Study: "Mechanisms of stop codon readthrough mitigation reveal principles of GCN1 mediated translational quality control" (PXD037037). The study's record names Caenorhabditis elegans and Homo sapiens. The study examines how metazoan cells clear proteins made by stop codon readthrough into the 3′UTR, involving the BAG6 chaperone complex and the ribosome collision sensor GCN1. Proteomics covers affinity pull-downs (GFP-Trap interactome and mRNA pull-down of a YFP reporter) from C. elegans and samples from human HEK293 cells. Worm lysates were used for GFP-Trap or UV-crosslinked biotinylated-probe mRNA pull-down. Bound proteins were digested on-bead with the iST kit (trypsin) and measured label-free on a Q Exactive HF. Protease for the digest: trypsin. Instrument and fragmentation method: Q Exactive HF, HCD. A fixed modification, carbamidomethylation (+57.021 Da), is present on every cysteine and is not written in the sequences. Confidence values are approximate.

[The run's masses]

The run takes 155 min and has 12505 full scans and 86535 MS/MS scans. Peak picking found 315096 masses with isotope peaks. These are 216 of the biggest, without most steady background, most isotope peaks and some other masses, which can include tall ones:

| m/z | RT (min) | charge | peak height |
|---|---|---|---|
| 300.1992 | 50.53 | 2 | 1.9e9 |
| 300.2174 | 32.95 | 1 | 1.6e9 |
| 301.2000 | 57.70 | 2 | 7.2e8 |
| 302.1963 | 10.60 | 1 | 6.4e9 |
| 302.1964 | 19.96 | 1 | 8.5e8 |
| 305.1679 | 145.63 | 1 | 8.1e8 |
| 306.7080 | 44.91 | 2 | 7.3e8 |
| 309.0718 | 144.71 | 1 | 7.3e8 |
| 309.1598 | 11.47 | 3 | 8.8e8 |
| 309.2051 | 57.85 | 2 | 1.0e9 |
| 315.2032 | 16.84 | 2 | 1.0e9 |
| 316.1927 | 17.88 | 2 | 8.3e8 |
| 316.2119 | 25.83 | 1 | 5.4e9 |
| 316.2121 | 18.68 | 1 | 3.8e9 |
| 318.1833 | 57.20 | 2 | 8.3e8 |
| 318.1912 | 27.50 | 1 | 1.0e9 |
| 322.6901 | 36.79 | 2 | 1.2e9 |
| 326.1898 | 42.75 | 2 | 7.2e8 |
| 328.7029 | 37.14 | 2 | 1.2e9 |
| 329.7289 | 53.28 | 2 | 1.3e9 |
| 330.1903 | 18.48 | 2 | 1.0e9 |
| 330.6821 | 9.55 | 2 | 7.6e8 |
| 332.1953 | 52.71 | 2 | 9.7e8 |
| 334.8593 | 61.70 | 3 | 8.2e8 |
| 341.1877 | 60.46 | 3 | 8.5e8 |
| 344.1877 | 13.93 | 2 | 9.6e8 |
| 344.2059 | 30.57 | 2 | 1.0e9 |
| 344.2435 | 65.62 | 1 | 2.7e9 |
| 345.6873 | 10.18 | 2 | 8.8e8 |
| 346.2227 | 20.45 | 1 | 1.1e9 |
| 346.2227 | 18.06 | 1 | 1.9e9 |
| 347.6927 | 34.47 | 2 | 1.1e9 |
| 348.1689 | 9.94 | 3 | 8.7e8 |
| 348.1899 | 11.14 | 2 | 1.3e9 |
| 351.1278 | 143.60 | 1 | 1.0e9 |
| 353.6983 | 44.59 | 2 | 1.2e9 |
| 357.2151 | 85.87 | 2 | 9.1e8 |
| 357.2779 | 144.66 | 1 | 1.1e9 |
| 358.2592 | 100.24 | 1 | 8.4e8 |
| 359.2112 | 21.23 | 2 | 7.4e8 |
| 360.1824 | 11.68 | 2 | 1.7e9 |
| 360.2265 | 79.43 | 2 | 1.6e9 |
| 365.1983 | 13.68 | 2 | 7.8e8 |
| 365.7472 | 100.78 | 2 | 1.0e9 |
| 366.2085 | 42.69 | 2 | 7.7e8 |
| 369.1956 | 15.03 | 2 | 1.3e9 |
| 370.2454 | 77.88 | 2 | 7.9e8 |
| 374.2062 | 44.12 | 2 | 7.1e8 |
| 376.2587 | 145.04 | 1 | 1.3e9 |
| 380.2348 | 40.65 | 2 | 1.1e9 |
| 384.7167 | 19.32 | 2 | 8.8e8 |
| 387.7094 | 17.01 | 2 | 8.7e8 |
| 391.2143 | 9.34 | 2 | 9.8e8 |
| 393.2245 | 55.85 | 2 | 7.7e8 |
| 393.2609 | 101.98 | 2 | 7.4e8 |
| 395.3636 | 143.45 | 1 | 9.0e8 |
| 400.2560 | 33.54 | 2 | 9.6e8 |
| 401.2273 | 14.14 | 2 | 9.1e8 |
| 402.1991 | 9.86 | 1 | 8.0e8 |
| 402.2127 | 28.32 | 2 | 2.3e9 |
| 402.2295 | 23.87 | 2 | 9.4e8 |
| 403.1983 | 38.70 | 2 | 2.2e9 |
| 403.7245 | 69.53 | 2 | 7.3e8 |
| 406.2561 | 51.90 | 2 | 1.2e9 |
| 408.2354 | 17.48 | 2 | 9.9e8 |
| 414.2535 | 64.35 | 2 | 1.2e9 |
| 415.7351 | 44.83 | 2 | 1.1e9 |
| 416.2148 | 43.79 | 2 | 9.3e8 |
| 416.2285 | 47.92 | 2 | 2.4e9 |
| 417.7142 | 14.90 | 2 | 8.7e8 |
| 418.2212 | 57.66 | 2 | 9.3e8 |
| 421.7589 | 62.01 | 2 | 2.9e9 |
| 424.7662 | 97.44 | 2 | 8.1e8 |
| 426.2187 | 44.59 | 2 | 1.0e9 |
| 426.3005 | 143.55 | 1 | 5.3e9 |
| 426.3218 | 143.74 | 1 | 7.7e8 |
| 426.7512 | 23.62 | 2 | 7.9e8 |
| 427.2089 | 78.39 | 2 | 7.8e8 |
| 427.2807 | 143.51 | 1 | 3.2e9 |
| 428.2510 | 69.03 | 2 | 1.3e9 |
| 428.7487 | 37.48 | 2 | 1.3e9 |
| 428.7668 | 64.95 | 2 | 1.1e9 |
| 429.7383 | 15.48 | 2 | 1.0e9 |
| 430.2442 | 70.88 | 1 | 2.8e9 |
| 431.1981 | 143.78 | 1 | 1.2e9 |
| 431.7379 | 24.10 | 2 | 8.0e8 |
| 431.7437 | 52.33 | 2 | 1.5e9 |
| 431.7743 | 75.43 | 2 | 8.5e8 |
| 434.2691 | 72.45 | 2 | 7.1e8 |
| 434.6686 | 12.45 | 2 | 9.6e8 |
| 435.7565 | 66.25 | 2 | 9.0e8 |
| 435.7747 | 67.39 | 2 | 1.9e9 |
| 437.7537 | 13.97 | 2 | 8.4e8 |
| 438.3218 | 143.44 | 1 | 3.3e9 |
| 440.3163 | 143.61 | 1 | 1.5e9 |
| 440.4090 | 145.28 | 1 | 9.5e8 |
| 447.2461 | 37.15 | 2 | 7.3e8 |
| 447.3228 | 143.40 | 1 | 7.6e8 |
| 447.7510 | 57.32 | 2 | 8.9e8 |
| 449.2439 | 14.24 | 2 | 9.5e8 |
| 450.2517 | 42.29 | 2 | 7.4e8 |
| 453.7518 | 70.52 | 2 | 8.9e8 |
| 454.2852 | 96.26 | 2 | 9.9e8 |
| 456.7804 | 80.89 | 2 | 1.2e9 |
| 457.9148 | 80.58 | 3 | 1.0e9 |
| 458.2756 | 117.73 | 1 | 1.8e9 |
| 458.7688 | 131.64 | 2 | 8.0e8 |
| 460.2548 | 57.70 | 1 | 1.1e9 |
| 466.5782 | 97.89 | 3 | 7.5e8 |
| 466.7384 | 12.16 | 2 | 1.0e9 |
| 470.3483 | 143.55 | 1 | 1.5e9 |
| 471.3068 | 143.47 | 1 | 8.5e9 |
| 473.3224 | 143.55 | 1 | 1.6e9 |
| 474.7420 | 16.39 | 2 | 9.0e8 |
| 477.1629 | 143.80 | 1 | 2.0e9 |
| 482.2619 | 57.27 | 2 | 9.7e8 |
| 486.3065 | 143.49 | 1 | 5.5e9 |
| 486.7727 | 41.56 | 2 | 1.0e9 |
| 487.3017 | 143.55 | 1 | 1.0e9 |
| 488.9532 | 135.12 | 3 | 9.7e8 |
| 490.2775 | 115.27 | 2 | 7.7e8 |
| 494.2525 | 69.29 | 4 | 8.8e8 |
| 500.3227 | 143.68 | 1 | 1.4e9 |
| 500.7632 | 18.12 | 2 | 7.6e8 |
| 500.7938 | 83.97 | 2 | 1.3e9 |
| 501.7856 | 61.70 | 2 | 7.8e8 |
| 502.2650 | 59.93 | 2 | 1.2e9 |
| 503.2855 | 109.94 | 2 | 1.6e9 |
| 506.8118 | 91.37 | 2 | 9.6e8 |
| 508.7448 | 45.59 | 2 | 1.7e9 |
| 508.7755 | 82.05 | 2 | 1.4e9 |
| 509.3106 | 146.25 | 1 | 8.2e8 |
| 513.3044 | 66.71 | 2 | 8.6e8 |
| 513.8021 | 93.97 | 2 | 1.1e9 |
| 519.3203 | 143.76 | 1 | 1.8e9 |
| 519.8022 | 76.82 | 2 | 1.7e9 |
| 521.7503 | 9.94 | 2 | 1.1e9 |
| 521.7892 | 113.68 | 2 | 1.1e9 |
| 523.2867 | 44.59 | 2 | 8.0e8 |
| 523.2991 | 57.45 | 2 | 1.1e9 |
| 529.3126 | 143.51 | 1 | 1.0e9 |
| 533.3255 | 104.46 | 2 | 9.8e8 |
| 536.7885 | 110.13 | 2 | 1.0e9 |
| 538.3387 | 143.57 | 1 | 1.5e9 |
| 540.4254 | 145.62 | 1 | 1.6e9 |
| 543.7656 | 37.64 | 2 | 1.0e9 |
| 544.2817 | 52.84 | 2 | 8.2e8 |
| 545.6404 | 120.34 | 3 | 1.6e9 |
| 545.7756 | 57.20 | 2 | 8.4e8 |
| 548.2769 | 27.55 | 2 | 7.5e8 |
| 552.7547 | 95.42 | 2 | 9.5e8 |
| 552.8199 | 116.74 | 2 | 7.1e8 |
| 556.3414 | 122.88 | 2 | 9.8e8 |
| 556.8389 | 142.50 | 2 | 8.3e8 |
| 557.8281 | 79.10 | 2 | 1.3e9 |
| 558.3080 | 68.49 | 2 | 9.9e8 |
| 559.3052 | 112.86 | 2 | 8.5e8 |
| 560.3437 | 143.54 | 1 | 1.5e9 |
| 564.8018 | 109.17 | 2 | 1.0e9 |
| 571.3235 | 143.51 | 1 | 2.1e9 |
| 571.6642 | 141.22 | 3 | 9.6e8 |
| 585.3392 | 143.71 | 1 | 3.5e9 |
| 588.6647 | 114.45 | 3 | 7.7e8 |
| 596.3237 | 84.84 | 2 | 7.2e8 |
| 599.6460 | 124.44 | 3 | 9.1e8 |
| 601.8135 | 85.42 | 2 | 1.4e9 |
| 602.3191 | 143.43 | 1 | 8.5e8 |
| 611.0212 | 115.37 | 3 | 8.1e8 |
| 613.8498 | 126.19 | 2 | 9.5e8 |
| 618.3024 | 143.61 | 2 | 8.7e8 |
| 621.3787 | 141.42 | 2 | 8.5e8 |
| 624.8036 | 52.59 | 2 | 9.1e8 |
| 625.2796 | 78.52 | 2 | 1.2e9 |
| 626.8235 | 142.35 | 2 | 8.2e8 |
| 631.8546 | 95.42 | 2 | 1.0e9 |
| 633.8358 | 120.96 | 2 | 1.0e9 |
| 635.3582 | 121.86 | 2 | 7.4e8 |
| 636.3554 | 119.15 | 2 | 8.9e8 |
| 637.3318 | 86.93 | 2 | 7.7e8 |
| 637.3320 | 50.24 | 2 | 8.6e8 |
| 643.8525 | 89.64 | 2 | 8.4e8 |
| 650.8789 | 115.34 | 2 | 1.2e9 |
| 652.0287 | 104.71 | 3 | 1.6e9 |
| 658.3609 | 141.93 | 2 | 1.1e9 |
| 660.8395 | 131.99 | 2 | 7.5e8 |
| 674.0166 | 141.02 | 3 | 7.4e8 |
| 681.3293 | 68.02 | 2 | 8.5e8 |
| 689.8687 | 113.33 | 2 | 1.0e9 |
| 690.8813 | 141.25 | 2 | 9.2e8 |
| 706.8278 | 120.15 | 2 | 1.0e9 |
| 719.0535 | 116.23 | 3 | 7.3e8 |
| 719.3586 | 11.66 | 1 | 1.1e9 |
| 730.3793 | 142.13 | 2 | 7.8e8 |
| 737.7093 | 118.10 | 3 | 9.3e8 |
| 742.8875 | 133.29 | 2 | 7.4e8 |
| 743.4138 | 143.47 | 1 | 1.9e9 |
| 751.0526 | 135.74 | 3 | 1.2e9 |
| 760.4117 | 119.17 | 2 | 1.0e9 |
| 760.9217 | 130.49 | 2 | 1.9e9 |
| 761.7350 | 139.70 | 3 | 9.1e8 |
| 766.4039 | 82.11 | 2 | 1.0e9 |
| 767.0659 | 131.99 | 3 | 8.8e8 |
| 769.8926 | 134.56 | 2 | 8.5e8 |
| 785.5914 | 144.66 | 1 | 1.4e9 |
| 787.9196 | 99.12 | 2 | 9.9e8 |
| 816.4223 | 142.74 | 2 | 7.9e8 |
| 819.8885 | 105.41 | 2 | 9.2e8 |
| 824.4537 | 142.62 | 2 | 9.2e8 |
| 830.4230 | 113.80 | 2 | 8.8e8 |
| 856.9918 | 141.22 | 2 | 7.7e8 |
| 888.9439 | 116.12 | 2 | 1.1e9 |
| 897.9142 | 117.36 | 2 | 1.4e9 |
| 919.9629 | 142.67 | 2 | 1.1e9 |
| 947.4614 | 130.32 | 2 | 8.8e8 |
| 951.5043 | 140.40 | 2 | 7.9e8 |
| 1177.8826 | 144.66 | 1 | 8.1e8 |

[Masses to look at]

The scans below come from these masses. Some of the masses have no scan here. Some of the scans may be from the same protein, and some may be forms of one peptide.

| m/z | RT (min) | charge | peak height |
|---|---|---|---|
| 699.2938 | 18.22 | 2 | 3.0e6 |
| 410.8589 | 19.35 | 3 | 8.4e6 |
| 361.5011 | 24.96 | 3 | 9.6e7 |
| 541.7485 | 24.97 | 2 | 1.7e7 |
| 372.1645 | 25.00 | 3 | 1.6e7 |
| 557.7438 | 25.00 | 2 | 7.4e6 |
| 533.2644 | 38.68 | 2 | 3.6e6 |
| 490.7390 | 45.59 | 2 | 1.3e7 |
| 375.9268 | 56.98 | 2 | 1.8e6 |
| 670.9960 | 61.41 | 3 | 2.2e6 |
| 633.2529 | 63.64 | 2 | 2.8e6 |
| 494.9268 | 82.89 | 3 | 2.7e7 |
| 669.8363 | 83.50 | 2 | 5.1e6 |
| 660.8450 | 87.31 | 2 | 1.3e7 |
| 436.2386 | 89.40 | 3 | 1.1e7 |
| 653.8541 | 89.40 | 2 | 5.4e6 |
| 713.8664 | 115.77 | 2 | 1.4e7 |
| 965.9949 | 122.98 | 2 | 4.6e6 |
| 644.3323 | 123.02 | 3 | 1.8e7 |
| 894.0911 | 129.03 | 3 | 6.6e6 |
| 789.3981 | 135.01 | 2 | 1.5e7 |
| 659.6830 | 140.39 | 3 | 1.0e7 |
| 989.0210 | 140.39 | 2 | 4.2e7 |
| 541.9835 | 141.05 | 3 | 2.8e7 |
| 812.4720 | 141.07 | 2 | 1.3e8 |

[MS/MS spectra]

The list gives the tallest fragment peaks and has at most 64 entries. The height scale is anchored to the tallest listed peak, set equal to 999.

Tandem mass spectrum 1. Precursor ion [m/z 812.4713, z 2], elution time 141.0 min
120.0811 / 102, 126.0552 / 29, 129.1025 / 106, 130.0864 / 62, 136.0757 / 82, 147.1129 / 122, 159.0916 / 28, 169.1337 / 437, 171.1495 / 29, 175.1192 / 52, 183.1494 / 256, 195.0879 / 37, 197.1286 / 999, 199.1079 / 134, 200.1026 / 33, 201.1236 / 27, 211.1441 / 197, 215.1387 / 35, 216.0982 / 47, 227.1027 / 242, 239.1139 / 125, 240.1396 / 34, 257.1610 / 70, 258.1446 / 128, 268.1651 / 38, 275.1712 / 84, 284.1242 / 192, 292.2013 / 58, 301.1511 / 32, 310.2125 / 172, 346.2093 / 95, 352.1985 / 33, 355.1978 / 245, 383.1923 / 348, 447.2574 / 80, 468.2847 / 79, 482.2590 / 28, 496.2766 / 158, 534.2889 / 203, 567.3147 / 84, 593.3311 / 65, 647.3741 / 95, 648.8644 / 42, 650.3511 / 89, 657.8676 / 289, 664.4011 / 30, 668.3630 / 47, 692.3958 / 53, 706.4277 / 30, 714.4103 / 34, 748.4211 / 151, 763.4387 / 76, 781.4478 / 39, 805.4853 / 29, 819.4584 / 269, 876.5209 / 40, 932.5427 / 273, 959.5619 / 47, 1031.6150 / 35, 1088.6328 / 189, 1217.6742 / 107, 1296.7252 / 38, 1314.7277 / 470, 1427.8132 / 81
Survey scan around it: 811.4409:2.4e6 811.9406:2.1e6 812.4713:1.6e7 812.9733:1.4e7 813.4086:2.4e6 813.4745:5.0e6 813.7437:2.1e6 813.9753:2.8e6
Peak identities: 129.1025 [y1-H2O], 130.0864 [y1-NH3], 147.1129 [y1], 169.1337 [a2], 183.1494 [internal PL-CO], 197.1286 [b2], 199.1079 [internal PE-CO], 200.1026 [internal AQ], 201.1236 [internal IS], 211.1441 [internal PL], 215.1387 [internal TI], 227.1027 [internal PE], 257.1610 [y2-H2O], 258.1446 [y2-NH3], 275.1712 [y2], 284.1242 [internal PEG], 292.2013 [b3-H2O], 301.1511 [internal TAQ], 310.2125 [b3], 346.2093 [y3], 383.1923 [internal PEGV], 447.2574 [y4], 496.2766 [internal PEGVI], 534.2889 [y5], 567.3147 [internal PEGVIA], 593.3311 [b6], 647.3741 [y6], 648.8644 [y13-H2O(2+)], 657.8676 [y13(2+)], 664.4011 [a7], 692.3958 [b7], 714.4103 [y14(2+)], 748.4211 [y7], 805.4853 [b8], 819.4584 [y8], 876.5209 [b9], 932.5427 [y9], 959.5619 [b10-H2O], 1031.6150 [y10], 1088.6328 [y11], 1217.6742 [y12], 1296.7252 [y13-H2O], 1314.7277 [y13], 1427.8132 [y14]
Suggested sequence: VPLPEGVIATISTAQK, 0.99
From: Large ribosomal subunit protein uL6 (rpl-9, Q95Y90)

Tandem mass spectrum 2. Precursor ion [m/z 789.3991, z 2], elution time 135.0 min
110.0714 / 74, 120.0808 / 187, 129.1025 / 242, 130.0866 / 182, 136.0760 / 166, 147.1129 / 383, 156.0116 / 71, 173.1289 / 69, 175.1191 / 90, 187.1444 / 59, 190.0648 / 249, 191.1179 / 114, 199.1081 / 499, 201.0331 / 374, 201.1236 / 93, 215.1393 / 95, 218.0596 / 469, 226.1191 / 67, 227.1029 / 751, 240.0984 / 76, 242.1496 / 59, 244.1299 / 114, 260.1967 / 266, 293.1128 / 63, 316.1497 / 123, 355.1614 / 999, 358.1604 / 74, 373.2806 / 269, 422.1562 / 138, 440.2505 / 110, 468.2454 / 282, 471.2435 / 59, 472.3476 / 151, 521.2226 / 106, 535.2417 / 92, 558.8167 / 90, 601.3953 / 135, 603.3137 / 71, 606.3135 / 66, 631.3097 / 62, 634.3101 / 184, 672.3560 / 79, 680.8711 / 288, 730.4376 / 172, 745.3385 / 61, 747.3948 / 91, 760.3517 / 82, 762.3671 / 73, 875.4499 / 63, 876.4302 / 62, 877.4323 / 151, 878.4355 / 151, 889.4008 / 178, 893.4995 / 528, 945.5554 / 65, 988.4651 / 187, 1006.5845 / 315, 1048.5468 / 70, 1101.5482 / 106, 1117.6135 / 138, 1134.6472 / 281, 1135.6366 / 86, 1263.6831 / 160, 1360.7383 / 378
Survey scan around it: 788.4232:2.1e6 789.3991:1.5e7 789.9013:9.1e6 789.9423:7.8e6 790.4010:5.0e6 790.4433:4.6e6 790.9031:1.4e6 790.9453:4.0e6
Peak identities: 129.1025 [y1-H2O], 130.0866 [y1-NH3], 136.0760 [Imm-Y], 147.1129 [y1], 190.0648 [a2], 199.1081 [internal PE-CO], 218.0596 [b2], 227.1029 [internal PE], 242.1496 [internal QI], 260.1967 [y2], 293.1128 [internal YE], 355.1614 [internal PEQ], 358.1604 [internal EEV], 373.2806 [y3], 422.1562 [internal YEE], 468.2454 [internal PEQI], 471.2435 [internal EEVL], 472.3476 [y4], 521.2226 [internal YEEV], 535.2417 [internal IYEE], 558.8167 [y9-H2O(2+)], 601.3953 [y5], 631.3097 [internal PEQIY], 672.3560 [y11-NH3(2+)], 680.8711 [y11(2+)], 730.4376 [y6], 760.3517 [internal PEQIYE], 893.4995 [y7], 1006.5845 [y8], 1117.6135 [y9-NH3], 1134.6472 [y9], 1263.6831 [y10], 1360.7383 [y11]
Suggested sequence: GCPEQIYEEVLLK, 0.99
From: Tyrosine protein-kinase src-1 (src-1, G5EE56)

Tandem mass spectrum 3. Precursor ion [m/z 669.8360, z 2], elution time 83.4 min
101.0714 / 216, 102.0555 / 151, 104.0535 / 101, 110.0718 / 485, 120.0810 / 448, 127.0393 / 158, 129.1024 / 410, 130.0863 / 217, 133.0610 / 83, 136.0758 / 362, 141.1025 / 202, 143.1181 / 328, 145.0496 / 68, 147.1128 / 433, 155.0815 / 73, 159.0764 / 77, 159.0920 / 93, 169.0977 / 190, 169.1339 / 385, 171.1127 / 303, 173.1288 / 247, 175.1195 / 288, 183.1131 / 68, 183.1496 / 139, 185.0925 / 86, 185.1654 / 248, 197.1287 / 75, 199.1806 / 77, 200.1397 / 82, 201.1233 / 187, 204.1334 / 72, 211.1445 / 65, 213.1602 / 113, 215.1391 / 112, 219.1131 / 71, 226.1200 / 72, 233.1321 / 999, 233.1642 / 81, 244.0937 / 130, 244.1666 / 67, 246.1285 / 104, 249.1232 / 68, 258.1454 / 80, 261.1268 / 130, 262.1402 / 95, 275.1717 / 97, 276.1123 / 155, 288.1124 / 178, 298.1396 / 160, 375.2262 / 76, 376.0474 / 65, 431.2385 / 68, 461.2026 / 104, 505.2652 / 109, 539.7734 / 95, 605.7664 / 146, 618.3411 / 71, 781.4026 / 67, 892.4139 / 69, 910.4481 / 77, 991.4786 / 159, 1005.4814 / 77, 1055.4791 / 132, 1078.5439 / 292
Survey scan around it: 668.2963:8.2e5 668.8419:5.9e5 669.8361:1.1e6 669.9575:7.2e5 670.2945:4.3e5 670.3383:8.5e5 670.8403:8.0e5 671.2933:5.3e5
Peak identities: 102.0555 [Imm-E], 104.0535 [Imm-M], 129.1024 [y1-H2O], 130.0863 [y1-NH3], 136.0758 [Imm-Y], 147.1128 [y1], 197.1287 [b2-CH4SO], 200.1397 [y2-H2O], 201.1233 [y2-NH3], 233.1321 [a2], 258.1454 [y3-NH3], 261.1268 [b2], 275.1717 [y3], 298.1396 [internal PAE], 461.2026 [internal PAEY], 505.2652 [y5], 539.7734 [y10(2+)], 618.3411 [y6], 781.4026 [y7], 910.4481 [y8], 1078.5439 [y10]
Suggested sequence: M[Oxidation]IPAEYITEGAK, 0.99
From: Transthyretin-like family protein (ttr-14, Q22192)

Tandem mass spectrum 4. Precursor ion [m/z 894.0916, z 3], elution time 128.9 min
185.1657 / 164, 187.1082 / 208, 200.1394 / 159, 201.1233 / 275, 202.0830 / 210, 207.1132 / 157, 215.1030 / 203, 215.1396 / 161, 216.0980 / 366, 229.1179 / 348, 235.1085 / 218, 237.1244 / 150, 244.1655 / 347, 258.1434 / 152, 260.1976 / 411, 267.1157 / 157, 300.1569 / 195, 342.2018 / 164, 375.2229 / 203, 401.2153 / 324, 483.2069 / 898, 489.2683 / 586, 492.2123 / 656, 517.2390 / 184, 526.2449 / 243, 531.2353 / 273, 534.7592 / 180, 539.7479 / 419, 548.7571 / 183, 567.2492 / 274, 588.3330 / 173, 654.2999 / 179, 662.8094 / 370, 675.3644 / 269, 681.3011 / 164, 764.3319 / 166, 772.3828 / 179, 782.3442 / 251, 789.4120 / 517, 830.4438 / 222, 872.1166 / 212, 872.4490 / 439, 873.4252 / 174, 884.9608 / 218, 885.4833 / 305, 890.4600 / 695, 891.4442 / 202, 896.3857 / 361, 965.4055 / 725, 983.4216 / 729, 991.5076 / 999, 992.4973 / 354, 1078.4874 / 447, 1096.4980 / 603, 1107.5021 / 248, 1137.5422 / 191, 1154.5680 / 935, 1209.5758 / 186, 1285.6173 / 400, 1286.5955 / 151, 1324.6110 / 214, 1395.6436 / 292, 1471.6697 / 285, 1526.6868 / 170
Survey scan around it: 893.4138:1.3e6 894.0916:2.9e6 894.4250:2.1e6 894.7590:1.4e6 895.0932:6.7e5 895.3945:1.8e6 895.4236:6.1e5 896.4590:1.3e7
Peak identities: 187.1082 [internal SV], 201.1233 [internal SL], 202.0830 [b2], 216.0980 [internal NT], 229.1179 [internal ID], 260.1976 [y2], 300.1569 [internal IDA], 342.2018 [internal LID], 375.2229 [y3], 483.2069 [b9-H2O(2+)], 489.2683 [y4], 492.2123 [b9(2+)], 539.7479 [b10-H2O(2+)], 548.7571 [b10(2+)], 567.2492 [b5], 588.3330 [y5], 654.2999 [b12-NH3(2+)], 662.8094 [b12(2+)], 675.3644 [y6], 681.3011 [b6], 764.3319 [b7-H2O], 772.3828 [y7-NH3], 782.3442 [b7], 789.4120 [y7], 872.4490 [y8-H2O], 873.4252 [y8-NH3], 890.4600 [y8], 896.3857 [b8], 965.4055 [b9-H2O], 983.4216 [b9], 991.5076 [y9], 1078.4874 [b10-H2O], 1096.4980 [b10], 1137.5422 [y10-NH3], 1154.5680 [y10], 1209.5758 [b11], 1285.6173 [y11], 1324.6110 [b12], 1395.6436 [b13], 1471.6697 [y13], 1526.6868 [b14]
Suggested sequence: NSLHDNTNSLIDAMYTTNSVNDLK, 0.99
From: Tetraspanin-1 (tsp-1, P34285)

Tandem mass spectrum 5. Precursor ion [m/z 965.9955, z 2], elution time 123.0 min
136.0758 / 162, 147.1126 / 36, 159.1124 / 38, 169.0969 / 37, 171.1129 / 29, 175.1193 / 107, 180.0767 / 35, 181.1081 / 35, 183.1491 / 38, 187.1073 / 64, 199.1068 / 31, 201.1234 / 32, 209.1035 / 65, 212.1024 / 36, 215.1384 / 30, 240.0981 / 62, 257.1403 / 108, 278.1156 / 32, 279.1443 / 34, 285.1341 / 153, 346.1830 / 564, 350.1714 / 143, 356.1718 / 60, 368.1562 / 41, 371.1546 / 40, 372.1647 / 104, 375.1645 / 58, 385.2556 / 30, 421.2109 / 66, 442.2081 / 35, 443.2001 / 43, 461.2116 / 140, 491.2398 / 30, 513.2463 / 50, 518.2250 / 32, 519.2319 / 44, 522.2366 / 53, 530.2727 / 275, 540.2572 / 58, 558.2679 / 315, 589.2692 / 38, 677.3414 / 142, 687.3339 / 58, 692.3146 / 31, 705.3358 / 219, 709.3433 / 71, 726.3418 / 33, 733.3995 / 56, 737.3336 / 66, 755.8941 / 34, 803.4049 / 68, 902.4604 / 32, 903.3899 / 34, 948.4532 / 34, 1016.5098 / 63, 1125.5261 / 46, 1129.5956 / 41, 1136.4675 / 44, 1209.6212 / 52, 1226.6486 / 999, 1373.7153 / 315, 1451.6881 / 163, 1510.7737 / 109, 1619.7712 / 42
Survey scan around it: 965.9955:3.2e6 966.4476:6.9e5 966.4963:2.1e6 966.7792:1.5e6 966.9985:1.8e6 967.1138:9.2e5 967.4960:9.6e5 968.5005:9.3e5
Peak identities: 136.0758 [Imm-Y], 159.1124 [a2], 169.0969 [b2-H2O], 175.1193 [y1], 181.1081 [internal AH-CO], 187.1073 [b2], 201.1234 [internal VT], 209.1035 [internal AH], 215.1384 [internal TL], 257.1403 [internal HF-CO], 285.1341 [internal HF], 346.1830 [y3], 350.1714 [b3], 356.1718 [internal AHF], 372.1647 [internal YAH], 421.2109 [b4], 443.2001 [y4-H2O], 461.2116 [y4], 519.2319 [internal YAHF], 530.2727 [a5], 540.2572 [b5-H2O], 558.2679 [b5], 589.2692 [y5], 677.3414 [a6], 705.3358 [b6], 755.8941 [y13(2+)], 803.4049 [y7], 902.4604 [y8], 1016.5098 [y9], 1129.5956 [y10], 1209.6212 [y11-NH3], 1226.6486 [y11], 1373.7153 [y12], 1510.7737 [y13]
Suggested sequence: SVYAHFPINVTLQDGNR, 0.99
From: Large ribosomal subunit protein uL6 (rpl-9, Q95Y90)

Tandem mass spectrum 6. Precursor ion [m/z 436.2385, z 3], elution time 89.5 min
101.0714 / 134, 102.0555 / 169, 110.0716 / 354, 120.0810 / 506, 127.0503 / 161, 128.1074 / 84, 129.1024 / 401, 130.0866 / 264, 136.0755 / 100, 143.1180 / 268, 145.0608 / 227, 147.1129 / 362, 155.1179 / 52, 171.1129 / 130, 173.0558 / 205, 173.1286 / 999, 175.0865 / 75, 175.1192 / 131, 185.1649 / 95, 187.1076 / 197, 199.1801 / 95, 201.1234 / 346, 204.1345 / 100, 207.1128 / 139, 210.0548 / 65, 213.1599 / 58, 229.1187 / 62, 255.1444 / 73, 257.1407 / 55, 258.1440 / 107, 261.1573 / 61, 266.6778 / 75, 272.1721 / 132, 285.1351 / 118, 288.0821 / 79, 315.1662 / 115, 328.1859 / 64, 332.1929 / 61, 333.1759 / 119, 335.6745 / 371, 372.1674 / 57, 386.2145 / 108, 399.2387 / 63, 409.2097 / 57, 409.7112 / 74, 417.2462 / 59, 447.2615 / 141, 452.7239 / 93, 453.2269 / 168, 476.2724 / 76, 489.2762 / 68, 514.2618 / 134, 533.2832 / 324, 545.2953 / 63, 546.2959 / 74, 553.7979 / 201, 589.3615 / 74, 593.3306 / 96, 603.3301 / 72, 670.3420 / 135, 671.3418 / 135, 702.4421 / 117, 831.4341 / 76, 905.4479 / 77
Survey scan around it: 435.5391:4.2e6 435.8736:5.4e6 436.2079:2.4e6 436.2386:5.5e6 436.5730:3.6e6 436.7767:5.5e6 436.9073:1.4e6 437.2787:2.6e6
Peak identities: 102.0555 [Imm-E], 120.0810 [Imm-F], 129.1024 [y1-H2O], 130.0866 [y1-NH3], 147.1129 [y1], 173.1286 [a2], 201.1234 [b2], 258.1440 [y2-H2O], 315.1662 [y3-H2O], 333.1759 [y3], 489.2762 [y8(2+)], 514.2618 [internal EIRN[Deamidated]], 553.7979 [y9(2+)], 593.3306 [y5], 603.3301 [y10(2+)]
Suggested sequence: TVEIRN[Deamidated]FLGEK, 0.98
From: Large ribosomal subunit protein uL6 (rpl-9, Q95Y90)

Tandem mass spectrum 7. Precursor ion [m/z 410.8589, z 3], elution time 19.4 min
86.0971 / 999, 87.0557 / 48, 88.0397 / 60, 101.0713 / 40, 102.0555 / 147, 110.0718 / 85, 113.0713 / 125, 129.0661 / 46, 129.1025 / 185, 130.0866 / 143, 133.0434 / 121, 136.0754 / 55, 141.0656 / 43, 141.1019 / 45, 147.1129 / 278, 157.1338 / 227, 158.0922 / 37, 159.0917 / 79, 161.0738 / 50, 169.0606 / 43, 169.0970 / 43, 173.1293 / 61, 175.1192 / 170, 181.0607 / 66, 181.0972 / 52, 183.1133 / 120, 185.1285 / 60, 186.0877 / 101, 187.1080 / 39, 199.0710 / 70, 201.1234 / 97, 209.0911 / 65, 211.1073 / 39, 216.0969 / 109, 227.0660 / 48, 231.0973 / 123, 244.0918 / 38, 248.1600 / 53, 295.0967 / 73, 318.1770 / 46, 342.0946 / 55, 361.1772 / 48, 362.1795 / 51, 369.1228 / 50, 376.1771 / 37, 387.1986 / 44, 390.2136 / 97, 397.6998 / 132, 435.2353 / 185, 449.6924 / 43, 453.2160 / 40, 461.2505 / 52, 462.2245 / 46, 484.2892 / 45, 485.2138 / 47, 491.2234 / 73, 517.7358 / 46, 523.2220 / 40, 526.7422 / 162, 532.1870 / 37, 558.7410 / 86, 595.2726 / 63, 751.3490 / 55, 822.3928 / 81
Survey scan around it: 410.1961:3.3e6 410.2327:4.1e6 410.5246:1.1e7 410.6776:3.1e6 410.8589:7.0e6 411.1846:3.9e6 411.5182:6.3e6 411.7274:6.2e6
Peak identities: none
Suggested sequence: none found

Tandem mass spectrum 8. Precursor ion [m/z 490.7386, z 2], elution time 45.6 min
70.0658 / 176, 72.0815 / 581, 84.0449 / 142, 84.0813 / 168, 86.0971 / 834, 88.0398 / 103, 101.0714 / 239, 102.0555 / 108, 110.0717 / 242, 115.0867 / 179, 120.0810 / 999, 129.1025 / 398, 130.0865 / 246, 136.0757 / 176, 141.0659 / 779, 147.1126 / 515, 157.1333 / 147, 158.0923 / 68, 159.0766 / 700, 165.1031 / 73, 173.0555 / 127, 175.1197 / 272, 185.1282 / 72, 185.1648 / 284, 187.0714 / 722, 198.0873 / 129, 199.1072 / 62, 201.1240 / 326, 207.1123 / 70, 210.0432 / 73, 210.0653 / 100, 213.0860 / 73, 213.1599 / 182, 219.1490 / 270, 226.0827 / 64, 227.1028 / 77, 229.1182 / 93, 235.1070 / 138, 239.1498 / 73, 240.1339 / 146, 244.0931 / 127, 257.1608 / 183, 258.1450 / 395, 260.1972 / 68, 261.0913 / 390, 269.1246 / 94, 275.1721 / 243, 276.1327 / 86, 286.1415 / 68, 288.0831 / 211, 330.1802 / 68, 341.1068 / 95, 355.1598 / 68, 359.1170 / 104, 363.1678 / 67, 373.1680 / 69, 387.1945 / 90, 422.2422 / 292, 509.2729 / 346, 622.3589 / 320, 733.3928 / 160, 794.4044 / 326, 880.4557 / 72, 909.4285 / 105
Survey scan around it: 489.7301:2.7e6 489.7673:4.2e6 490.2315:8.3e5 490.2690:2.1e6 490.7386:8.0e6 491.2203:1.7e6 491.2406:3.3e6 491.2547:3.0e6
Peak identities: 84.0449 [Imm-Q-NH3], 84.0813 [Imm-K-NH3], 86.0971 [Imm-L/I], 88.0398 [Imm-D], 101.0714 [Imm-Q], 120.0810 [Imm-F], 129.1025 [y1-H2O], 130.0865 [y1-NH3], 147.1126 [y1], 159.0766 [a2], 173.0555 [internal DG], 187.0714 [b2], 201.1240 [internal LS], 207.1123 [internal SF-CO], 226.0827 [b3-H2O], 229.1182 [internal DL], 235.1070 [internal SF], 244.0931 [b3], 257.1608 [y2-H2O], 258.1450 [y2-NH3], 275.1721 [y2], 276.1327 [internal FQ], 286.1415 [internal GDL], 288.0831 [internal DGD], 341.1068 [b4-H2O], 359.1170 [b4], 363.1678 [internal SFQ], 422.2422 [y3], 509.2729 [y4], 622.3589 [y5], 794.4044 [y7], 909.4285 [y8]
Suggested sequence: ADGDLSFQK, 0.99
From: Tyrosine protein-kinase src-1 (src-1, G5EE56)

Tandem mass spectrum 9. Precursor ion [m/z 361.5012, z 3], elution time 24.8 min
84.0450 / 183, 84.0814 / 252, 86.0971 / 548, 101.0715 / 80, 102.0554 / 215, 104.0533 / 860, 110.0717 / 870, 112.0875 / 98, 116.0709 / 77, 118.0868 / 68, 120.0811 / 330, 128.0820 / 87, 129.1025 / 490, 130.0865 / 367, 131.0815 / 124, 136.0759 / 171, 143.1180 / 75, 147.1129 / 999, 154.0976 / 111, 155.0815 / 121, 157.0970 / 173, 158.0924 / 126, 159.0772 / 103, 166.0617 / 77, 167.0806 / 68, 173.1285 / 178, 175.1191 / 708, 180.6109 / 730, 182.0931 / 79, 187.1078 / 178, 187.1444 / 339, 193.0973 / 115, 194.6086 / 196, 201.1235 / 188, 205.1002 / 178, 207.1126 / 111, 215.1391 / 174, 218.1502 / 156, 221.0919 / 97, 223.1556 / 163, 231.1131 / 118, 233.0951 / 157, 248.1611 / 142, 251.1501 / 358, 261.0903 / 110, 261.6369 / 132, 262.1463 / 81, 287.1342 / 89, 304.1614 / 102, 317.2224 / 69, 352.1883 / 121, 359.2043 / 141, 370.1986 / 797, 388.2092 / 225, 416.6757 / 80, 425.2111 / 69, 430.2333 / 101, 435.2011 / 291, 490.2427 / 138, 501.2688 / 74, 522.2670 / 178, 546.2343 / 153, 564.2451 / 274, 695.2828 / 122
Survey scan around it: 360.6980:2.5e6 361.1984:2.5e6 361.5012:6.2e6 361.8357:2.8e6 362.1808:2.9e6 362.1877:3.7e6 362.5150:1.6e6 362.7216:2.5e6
Peak identities: 84.0450 [Imm-E-H2O], 86.0971 [Imm-L/I], 102.0554 [Imm-E], 104.0533 [Imm-M], 110.0717 [Imm-H], 112.0875 [Imm-R-NH3], 158.0924 [y1-NH3], 175.1191 [y1], 194.6086 [b3(2+)], 223.1556 [a2], 233.0951 [internal ME-CO], 251.1501 [b2], 261.0903 [internal ME], 287.1342 [y2-NH3], 304.1614 [y2], 370.1986 [b3-H2O], 388.2092 [b3], 416.6757 [y6(2+)], 435.2011 [y3], 546.2343 [y4-H2O], 564.2451 [y4], 695.2828 [y5]
Suggested sequence: HLHMEMER, 0.99
From: Large ribosomal subunit protein uL6 (rpl-9, Q95Y90)

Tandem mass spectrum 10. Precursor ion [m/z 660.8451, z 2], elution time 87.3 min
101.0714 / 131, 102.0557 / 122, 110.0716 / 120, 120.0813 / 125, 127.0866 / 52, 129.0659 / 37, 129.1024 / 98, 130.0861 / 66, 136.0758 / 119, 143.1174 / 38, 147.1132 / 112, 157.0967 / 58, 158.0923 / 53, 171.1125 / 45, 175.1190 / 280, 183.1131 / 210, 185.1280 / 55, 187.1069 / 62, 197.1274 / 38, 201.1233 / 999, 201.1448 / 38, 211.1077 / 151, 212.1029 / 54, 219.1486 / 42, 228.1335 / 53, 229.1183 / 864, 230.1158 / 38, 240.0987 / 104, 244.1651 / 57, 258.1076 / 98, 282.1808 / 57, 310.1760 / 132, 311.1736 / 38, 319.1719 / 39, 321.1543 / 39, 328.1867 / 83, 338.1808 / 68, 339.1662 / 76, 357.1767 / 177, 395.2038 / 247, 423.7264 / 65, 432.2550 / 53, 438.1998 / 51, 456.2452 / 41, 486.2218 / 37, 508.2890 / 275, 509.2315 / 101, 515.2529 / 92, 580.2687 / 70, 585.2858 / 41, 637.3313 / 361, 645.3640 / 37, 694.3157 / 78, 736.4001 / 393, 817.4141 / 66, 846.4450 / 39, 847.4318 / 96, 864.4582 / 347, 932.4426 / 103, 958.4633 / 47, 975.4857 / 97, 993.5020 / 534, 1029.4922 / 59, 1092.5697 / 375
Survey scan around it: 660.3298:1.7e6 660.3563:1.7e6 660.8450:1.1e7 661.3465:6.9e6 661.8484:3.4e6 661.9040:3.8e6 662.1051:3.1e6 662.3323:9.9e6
Peak identities: 101.0714 [Imm-Q], 102.0557 [a1], 136.0758 [Imm-Y], 143.1174 [internal LG-CO], 158.0923 [y1-NH3], 171.1125 [internal LG], 175.1190 [y1], 201.1233 [a2], 211.1077 [b2-H2O], 228.1335 [internal QV], 229.1183 [b2], 230.1158 [internal EQ-CO], 240.0987 [internal EQ-H2O], 258.1076 [internal EQ], 310.1760 [b3-H2O], 319.1719 [y5(2+)], 321.1543 [y2-NH3], 328.1867 [b3], 338.1808 [y2], 339.1662 [internal VEQ-H2O], 357.1767 [internal VEQ], 395.2038 [y3], 423.7264 [y7-H2O(2+)], 456.2452 [internal VVEQ], 486.2218 [internal EQVE], 508.2890 [y4], 585.2858 [b5], 637.3313 [y5], 736.4001 [y6], 846.4450 [y7-H2O], 847.4318 [y7-NH3], 864.4582 [y7], 975.4857 [y8-H2O], 993.5020 [y8], 1092.5697 [y9]
Suggested sequence: EVVEQVELGYR, 0.99
From: Tyrosine protein-kinase src-1 (src-1, G5EE56)

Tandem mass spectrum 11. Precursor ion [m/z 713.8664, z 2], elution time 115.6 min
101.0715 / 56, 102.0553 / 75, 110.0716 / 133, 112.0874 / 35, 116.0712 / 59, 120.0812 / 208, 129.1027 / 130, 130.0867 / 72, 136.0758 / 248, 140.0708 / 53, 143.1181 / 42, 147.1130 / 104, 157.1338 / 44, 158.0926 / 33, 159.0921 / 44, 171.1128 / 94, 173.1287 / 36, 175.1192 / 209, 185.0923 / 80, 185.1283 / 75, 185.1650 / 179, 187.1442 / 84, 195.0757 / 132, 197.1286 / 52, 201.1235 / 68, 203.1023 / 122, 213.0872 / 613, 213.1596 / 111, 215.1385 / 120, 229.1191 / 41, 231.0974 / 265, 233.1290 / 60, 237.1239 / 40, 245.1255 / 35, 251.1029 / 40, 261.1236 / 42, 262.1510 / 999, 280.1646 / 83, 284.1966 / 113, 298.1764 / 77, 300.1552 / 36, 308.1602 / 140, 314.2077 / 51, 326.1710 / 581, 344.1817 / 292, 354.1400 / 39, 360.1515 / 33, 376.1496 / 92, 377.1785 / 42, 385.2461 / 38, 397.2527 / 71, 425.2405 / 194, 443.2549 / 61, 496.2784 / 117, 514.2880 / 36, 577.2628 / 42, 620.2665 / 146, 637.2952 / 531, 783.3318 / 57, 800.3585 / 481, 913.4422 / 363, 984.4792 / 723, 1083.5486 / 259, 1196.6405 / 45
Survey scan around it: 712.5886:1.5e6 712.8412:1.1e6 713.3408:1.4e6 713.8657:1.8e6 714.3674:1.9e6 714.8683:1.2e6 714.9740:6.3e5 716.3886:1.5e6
Peak identities: 102.0553 [a1], 112.0874 [Imm-R-NH3], 136.0758 [Imm-Y], 143.1181 [internal VA-CO], 157.1338 [internal AL-CO], 158.0926 [y1-NH3], 171.1128 [internal VA], 175.1192 [y1], 185.1283 [internal AL], 185.1650 [internal LV-CO], 187.1442 [internal TL-CO], 197.1286 [internal TL-H2O], 203.1023 [a2], 213.0872 [b2-H2O], 213.1596 [internal LV], 215.1385 [internal TL], 231.0974 [b2], 233.1290 [internal YP-CO], 245.1255 [y2-NH3], 261.1236 [internal YP], 262.1510 [y2], 284.1966 [internal LVA], 314.2077 [internal TLV], 326.1710 [b3-H2O], 344.1817 [b3], 360.1515 [y3-NH3], 376.1496 [internal PYD], 377.1785 [y3], 385.2461 [internal TLVA], 425.2405 [b4-H2O], 443.2549 [b4], 496.2784 [b5-H2O], 514.2880 [b5], 620.2665 [y5-NH3], 637.2952 [y5], 783.3318 [y6-NH3], 800.3585 [y6], 913.4422 [y7], 984.4792 [y8], 1083.5486 [y9], 1196.6405 [y10]
Suggested sequence: ETLVALYPYDSR, 0.99
From: Tyrosine protein-kinase src-1 (src-1, G5EE56)

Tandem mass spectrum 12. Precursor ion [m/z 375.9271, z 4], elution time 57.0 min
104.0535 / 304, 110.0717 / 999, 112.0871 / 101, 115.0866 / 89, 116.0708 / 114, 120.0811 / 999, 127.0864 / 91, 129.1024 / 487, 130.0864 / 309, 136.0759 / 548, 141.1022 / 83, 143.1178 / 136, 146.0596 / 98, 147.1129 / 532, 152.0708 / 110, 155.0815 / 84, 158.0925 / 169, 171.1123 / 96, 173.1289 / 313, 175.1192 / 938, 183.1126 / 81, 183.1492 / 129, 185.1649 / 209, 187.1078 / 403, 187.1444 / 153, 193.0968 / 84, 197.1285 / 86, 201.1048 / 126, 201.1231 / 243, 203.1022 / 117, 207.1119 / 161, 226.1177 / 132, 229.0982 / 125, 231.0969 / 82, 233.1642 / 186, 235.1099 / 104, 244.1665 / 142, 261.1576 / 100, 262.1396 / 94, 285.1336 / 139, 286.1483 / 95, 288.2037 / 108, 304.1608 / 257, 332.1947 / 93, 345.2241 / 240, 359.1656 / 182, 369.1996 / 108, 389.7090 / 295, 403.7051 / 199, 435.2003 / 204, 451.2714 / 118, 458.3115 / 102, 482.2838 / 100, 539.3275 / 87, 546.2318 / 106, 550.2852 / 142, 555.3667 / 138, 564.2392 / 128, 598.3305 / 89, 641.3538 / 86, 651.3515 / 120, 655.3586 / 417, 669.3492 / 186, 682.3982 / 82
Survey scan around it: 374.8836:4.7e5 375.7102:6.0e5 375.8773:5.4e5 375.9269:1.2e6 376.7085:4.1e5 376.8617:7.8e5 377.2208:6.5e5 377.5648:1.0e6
Against scan 9, the neutral mass is about 418.20 Da heavier. Shared peaks include scan 9's y1, y2, y3 and y4. Moved by the same mass, divided by the ion's charge: that scan's b2 to 669.3492 (b5 here), b3(2+) to 403.7051 (b6(2+) here).
Peak identities: 104.0535 [Imm-M], 110.0717 [Imm-H], 112.0871 [Imm-R-NH3], 120.0811 [Imm-F], 158.0925 [y1-NH3], 175.1192 [y1], 235.1099 [a2], 286.1483 [y2-H2O], 304.1608 [y2], 403.7051 [b6(2+)], 435.2003 [y3], 546.2318 [y4-H2O], 564.2392 [y4], 641.3538 [a5], 669.3492 [b5]
Suggested sequence: DFRHLHMEMER, 0.95
From: Large ribosomal subunit protein uL6 (rpl-9, Q95Y90)

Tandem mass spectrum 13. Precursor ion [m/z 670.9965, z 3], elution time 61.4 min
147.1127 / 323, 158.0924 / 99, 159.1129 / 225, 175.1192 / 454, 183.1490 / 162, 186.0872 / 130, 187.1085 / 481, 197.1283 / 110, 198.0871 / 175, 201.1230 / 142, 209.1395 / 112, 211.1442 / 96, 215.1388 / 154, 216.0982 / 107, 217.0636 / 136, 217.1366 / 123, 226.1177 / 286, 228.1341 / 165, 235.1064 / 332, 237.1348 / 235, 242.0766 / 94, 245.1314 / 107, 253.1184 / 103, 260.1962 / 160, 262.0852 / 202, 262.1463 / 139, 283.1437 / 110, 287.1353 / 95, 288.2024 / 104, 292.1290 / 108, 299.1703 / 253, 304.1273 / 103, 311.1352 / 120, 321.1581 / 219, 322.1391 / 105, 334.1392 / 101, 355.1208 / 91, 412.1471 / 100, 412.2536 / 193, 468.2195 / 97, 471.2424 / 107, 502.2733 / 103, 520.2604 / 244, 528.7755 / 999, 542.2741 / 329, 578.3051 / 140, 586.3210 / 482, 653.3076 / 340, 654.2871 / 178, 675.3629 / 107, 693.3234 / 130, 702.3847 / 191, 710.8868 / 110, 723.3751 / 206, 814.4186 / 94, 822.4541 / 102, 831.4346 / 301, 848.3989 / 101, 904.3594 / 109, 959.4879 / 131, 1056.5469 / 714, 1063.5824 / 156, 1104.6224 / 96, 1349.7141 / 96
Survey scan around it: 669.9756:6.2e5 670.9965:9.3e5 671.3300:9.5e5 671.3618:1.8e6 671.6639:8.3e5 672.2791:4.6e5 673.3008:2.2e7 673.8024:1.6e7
Peak identities: 147.1127 [y1], 198.0871 [b2-CH4SO], 262.0852 [b2], 586.3210 [y5], 675.3629 [y12(2+)], 710.8868 [y13(2+)], 723.3751 [y6], 822.4541 [y7], 1063.5824 [y9], 1349.7141 [y12]
Suggested sequence: M[Oxidation]NNGSAAGTQLQVHPNLDK, 0.90
From: Probable coatomer subunit delta (copd-1, Q09236)

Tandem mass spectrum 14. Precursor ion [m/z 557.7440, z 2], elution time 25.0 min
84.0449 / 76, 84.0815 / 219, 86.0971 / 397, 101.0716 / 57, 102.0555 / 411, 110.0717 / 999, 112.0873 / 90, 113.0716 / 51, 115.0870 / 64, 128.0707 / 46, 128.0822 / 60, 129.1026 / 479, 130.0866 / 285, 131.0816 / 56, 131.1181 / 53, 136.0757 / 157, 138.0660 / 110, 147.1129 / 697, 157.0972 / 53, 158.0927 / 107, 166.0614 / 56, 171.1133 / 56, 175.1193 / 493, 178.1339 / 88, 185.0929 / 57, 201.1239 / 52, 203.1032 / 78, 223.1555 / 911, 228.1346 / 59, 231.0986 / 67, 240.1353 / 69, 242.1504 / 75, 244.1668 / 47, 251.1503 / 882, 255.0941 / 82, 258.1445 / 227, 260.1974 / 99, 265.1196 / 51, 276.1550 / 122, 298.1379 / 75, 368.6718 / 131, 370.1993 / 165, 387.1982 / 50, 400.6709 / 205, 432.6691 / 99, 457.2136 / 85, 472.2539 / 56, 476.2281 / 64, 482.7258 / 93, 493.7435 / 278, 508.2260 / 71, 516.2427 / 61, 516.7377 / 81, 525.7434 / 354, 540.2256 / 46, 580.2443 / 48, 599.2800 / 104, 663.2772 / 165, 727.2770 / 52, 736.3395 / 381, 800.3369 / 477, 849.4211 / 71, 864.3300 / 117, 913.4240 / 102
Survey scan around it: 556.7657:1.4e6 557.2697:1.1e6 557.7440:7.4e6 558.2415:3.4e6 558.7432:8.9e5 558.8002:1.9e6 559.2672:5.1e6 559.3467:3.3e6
Against scan 9, the neutral mass is about 31.99 Da heavier. The peaks in common include scan 9's b2 and y1. Shifted by that mass, divided by the ion's charge: scan 9's y5 to 727.2770, y6(2+) to 432.6691.
Peak identities: 84.0449 [Imm-E-H2O], 86.0971 [Imm-L/I], 102.0555 [Imm-E], 110.0717 [Imm-H], 112.0873 [Imm-R-NH3], 158.0927 [y1-NH3], 175.1193 [y1], 223.1555 [a2], 251.1503 [b2], 370.1993 [b3-H2O], 387.1982 [y3-CH4SO], 400.6709 [y6-CH4SO(2+)], 432.6691 [y6(2+)], 516.2427 [y4-CH4SO], 525.7434 [p-CH4SO(2+)], 580.2443 [y4], 663.2772 [y5-CH4SO], 727.2770 [y5], 800.3369 [y6-CH4SO], 864.3300 [y6], 913.4240 [y7-CH4SO]
Suggested sequence: HLHM[Oxidation]EM[Oxidation]ER, 0.99
From: Large ribosomal subunit protein uL6 (rpl-9, Q95Y90)

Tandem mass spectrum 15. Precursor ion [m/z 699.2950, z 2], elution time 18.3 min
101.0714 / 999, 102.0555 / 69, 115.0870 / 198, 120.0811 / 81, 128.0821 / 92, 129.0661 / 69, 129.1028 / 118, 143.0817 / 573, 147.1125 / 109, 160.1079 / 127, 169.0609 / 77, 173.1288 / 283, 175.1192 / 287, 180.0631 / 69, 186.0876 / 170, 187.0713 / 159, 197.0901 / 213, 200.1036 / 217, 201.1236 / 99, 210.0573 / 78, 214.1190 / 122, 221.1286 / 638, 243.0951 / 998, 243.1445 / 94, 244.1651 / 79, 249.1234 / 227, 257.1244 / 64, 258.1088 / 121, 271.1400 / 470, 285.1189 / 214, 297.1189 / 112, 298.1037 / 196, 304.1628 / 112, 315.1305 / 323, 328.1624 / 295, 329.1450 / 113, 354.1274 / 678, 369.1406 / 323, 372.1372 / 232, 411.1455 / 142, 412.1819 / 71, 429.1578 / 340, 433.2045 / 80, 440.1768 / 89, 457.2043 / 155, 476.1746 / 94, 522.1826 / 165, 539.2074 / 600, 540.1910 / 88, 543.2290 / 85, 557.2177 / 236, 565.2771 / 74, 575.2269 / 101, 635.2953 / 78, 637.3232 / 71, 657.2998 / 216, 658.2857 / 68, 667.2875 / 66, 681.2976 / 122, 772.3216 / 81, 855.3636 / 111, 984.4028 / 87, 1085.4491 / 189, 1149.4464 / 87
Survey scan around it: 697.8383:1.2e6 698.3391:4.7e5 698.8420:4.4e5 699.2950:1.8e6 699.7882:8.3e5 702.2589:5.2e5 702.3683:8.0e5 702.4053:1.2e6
Peak identities: 102.0555 [Imm-E], 120.0811 [Imm-F], 175.1192 [y1], 221.1286 [a2], 249.1234 [b2], 304.1628 [y2], 433.2045 [y3], 543.2290 [y9-CH4SO(2+)], 575.2269 [y9(2+)], 657.2998 [y5], 667.2875 [p-CH4SO(2+)], 772.3216 [y6], 855.3636 [y7-CH4SO], 984.4028 [y8-CH4SO], 1085.4491 [y9-CH4SO], 1149.4464 [y9]
Suggested sequence: TFTEM[Oxidation]DSHEER, 0.60; else none of these, 0.40
From: Probable coatomer subunit delta (copd-1, Q09236), if the peptide is right

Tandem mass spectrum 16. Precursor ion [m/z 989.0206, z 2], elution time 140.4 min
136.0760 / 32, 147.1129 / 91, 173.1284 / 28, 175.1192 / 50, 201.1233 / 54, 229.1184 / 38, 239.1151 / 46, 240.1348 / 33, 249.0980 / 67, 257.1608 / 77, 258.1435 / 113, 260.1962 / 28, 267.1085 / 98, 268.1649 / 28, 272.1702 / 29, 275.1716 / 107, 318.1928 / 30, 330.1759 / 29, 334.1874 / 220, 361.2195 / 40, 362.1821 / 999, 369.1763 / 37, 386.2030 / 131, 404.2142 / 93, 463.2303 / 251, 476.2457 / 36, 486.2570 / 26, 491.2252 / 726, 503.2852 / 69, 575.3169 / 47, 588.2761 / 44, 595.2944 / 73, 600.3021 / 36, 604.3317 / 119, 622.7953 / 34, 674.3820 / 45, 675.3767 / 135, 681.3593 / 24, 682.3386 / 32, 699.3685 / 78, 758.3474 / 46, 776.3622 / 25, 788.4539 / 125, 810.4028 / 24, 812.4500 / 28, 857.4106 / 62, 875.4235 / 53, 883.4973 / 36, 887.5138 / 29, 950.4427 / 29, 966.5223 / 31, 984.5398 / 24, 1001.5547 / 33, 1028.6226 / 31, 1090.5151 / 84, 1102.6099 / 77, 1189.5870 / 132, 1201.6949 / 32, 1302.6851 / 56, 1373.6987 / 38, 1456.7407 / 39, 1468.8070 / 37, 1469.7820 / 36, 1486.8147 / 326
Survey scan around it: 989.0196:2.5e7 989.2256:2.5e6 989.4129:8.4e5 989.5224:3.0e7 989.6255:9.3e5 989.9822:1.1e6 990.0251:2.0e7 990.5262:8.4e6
Peak identities: 147.1129 [y1], 173.1284 [internal TV-CO], 201.1233 [internal TV], 229.1184 [internal VE], 239.1151 [internal HE-CO], 249.0980 [internal HE-H2O], 257.1608 [y2-H2O], 258.1435 [y2-NH3], 267.1085 [internal HE], 275.1716 [y2], 334.1874 [a3], 362.1821 [b3], 386.2030 [y3-H2O], 404.2142 [y3], 463.2303 [a4], 486.2570 [y4-NH3], 491.2252 [b4], 503.2852 [y4], 588.2761 [b5], 595.2944 [b11(2+)], 600.3021 [internal PSTVTN], 604.3317 [y5], 675.3767 [y6], 758.3474 [b7-H2O], 776.3622 [b7], 788.4539 [y7], 857.4106 [b8-H2O], 875.4235 [b8], 887.5138 [y8], 984.5398 [y9-NH3], 1001.5547 [y9], 1090.5151 [b10], 1102.6099 [y10], 1189.5870 [b11], 1201.6949 [y11], 1302.6851 [b12], 1373.6987 [b13], 1456.7407 [b14-H2O], 1468.8070 [y14-H2O], 1469.7820 [y14-NH3], 1486.8147 [y14]
Suggested sequence: [Gln->pyro-Glu]-QLHEPSTVTNVLATVEQK, 0.99
From: Receptor expression-enhancing protein (yop-1, Q9N4G8)

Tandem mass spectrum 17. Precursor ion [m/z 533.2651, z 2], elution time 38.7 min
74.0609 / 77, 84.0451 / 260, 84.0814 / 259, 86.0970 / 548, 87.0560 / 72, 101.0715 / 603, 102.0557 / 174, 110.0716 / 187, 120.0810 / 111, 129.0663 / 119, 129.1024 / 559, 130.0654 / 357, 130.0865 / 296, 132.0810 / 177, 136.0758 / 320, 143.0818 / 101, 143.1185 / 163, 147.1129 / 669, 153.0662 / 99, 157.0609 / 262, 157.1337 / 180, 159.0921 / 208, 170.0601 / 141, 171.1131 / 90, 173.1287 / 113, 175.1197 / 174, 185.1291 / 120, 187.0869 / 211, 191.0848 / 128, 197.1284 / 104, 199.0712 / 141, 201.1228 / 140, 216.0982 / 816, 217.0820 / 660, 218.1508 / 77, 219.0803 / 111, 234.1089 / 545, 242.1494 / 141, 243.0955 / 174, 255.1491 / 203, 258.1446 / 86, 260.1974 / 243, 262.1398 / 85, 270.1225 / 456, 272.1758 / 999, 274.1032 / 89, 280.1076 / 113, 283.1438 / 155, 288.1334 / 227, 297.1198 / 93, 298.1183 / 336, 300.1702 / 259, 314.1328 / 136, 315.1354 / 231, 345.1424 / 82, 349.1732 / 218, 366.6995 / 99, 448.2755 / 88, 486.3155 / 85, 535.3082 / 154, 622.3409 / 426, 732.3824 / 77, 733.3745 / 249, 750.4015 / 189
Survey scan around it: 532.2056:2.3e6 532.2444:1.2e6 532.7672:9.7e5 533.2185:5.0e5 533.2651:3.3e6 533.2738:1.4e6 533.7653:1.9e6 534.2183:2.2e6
Peak identities: 74.0609 [Imm-T], 84.0451 [Imm-E-H2O], 84.0814 [Imm-K-NH3], 86.0970 [Imm-L/I], 101.0715 [Imm-Q], 102.0557 [a1], 129.1024 [y1-H2O], 130.0865 [y1-NH3], 147.1129 [y1], 159.0921 [Imm-W], 260.1974 [y2], 288.1334 [a2], 298.1183 [b2-H2O], 366.6995 [y7-H2O(2+)], 448.2755 [y4], 535.3082 [y5], 622.3409 [y6], 732.3824 [y7-H2O], 733.3745 [y7-NH3], 750.4015 [y7]
Suggested sequence: EWQSSSTLK, 0.99
From: Probable coatomer subunit delta (copd-1, Q09236)

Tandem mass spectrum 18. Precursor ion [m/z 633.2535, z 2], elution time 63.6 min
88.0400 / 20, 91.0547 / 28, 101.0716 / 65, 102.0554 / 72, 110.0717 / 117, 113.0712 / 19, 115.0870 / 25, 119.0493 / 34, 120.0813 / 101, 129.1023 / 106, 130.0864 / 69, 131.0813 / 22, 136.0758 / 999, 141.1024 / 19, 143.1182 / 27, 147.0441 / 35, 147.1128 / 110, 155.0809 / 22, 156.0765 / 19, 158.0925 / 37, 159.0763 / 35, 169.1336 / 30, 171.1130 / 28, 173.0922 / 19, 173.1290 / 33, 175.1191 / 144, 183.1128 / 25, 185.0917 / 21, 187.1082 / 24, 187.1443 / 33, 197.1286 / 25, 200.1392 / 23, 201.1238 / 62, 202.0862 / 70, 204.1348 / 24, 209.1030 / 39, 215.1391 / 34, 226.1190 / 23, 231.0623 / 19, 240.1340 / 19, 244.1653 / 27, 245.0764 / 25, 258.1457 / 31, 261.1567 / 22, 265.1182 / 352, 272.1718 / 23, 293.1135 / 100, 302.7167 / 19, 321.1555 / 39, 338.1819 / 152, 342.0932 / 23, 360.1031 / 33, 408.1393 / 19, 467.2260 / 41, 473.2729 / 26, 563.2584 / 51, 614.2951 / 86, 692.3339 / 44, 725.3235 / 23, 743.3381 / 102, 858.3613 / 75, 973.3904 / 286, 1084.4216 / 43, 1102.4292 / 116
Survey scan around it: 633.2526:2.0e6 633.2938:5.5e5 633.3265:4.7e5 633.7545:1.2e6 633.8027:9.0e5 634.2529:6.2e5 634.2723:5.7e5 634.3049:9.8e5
Peak identities: 88.0400 [Imm-D], 102.0554 [Imm-E], 120.0813 [Imm-F], 136.0758 [Imm-Y], 158.0925 [y1-NH3], 175.1191 [y1], 231.0623 [internal DD], 245.0764 [internal ED], 265.1182 [a2], 293.1135 [b2], 321.1555 [y2-NH3], 338.1819 [y2], 342.0932 [internal EDD-H2O], 360.1031 [internal EDD], 408.1393 [b3], 467.2260 [y3], 614.2951 [y4], 725.3235 [y5-H2O], 743.3381 [y5], 858.3613 [y6], 973.3904 [y7], 1084.4216 [y8-H2O], 1102.4292 [y8]
Suggested sequence: YEDDEFEYR, 0.99
From: Cyclin-dependent kinases regulatory subunit (cks-1, Q17868)

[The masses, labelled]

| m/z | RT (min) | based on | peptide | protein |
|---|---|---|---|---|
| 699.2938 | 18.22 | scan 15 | TFTEM[Oxidation]DSHEER (uncertain) | copd-1, if the peptide is right |
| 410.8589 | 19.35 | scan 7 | unknown | - |
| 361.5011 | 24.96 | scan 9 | HLHMEMER | rpl-9 |
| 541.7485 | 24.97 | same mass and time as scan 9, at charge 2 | HLHMEMER | rpl-9 |
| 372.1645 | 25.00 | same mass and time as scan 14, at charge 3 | HLHM[Oxidation]EM[Oxidation]ER | rpl-9 |
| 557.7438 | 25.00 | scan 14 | HLHM[Oxidation]EM[Oxidation]ER | rpl-9 |
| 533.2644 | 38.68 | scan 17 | EWQSSSTLK | copd-1 |
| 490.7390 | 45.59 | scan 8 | ADGDLSFQK | src-1 |
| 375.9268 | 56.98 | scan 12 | DFRHLHMEMER | rpl-9 |
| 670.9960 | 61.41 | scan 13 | M[Oxidation]NNGSAAGTQLQVHPNLDK | copd-1 |
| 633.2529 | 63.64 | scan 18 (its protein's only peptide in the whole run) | YEDDEFEYR | cks-1 (rests on one peptide) |
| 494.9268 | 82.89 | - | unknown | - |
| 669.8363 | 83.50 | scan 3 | M[Oxidation]IPAEYITEGAK | ttr-14 |
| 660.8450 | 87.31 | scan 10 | EVVEQVELGYR | src-1 |
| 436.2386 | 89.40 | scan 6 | TVEIRN[Deamidated]FLGEK | rpl-9 |
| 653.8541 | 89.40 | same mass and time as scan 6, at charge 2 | TVEIRN[Deamidated]FLGEK | rpl-9 |
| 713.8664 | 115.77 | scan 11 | ETLVALYPYDSR | src-1 |
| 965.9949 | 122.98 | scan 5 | SVYAHFPINVTLQDGNR | rpl-9 |
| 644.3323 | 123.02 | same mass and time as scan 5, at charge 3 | SVYAHFPINVTLQDGNR | rpl-9 |
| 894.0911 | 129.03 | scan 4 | NSLHDNTNSLIDAMYTTNSVNDLK | tsp-1 |
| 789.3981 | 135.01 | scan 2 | GCPEQIYEEVLLK | src-1 |
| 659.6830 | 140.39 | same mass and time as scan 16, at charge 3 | [Gln->pyro-Glu]-QLHEPSTVTNVLATVEQK | yop-1 |
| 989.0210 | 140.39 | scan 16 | [Gln->pyro-Glu]-QLHEPSTVTNVLATVEQK | yop-1 |
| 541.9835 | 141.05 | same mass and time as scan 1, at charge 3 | VPLPEGVIATISTAQK | rpl-9 |
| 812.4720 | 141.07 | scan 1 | VPLPEGVIATISTAQK | rpl-9 |

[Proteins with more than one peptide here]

- Scans 1, 5, 6, 9, 12 and 14: 5 peptides of Large ribosomal subunit protein uL6 (rpl-9, Q95Y90). These scans cover residues 37-47, 92-119 and 124-139 of its 189 residues.
- Scans 2, 8, 10 and 11: 4 peptides of Tyrosine protein-kinase src-1 (src-1, G5EE56). These scans cover residues 74-94, 470-480 and 486-498 of its 533 residues.
- Scans 13 and 17: 2 peptides of Probable coatomer subunit delta (copd-1, Q09236). These scans cover residues 322-340 and 342-350 of its 515 residues. Scan 15 may belong here too.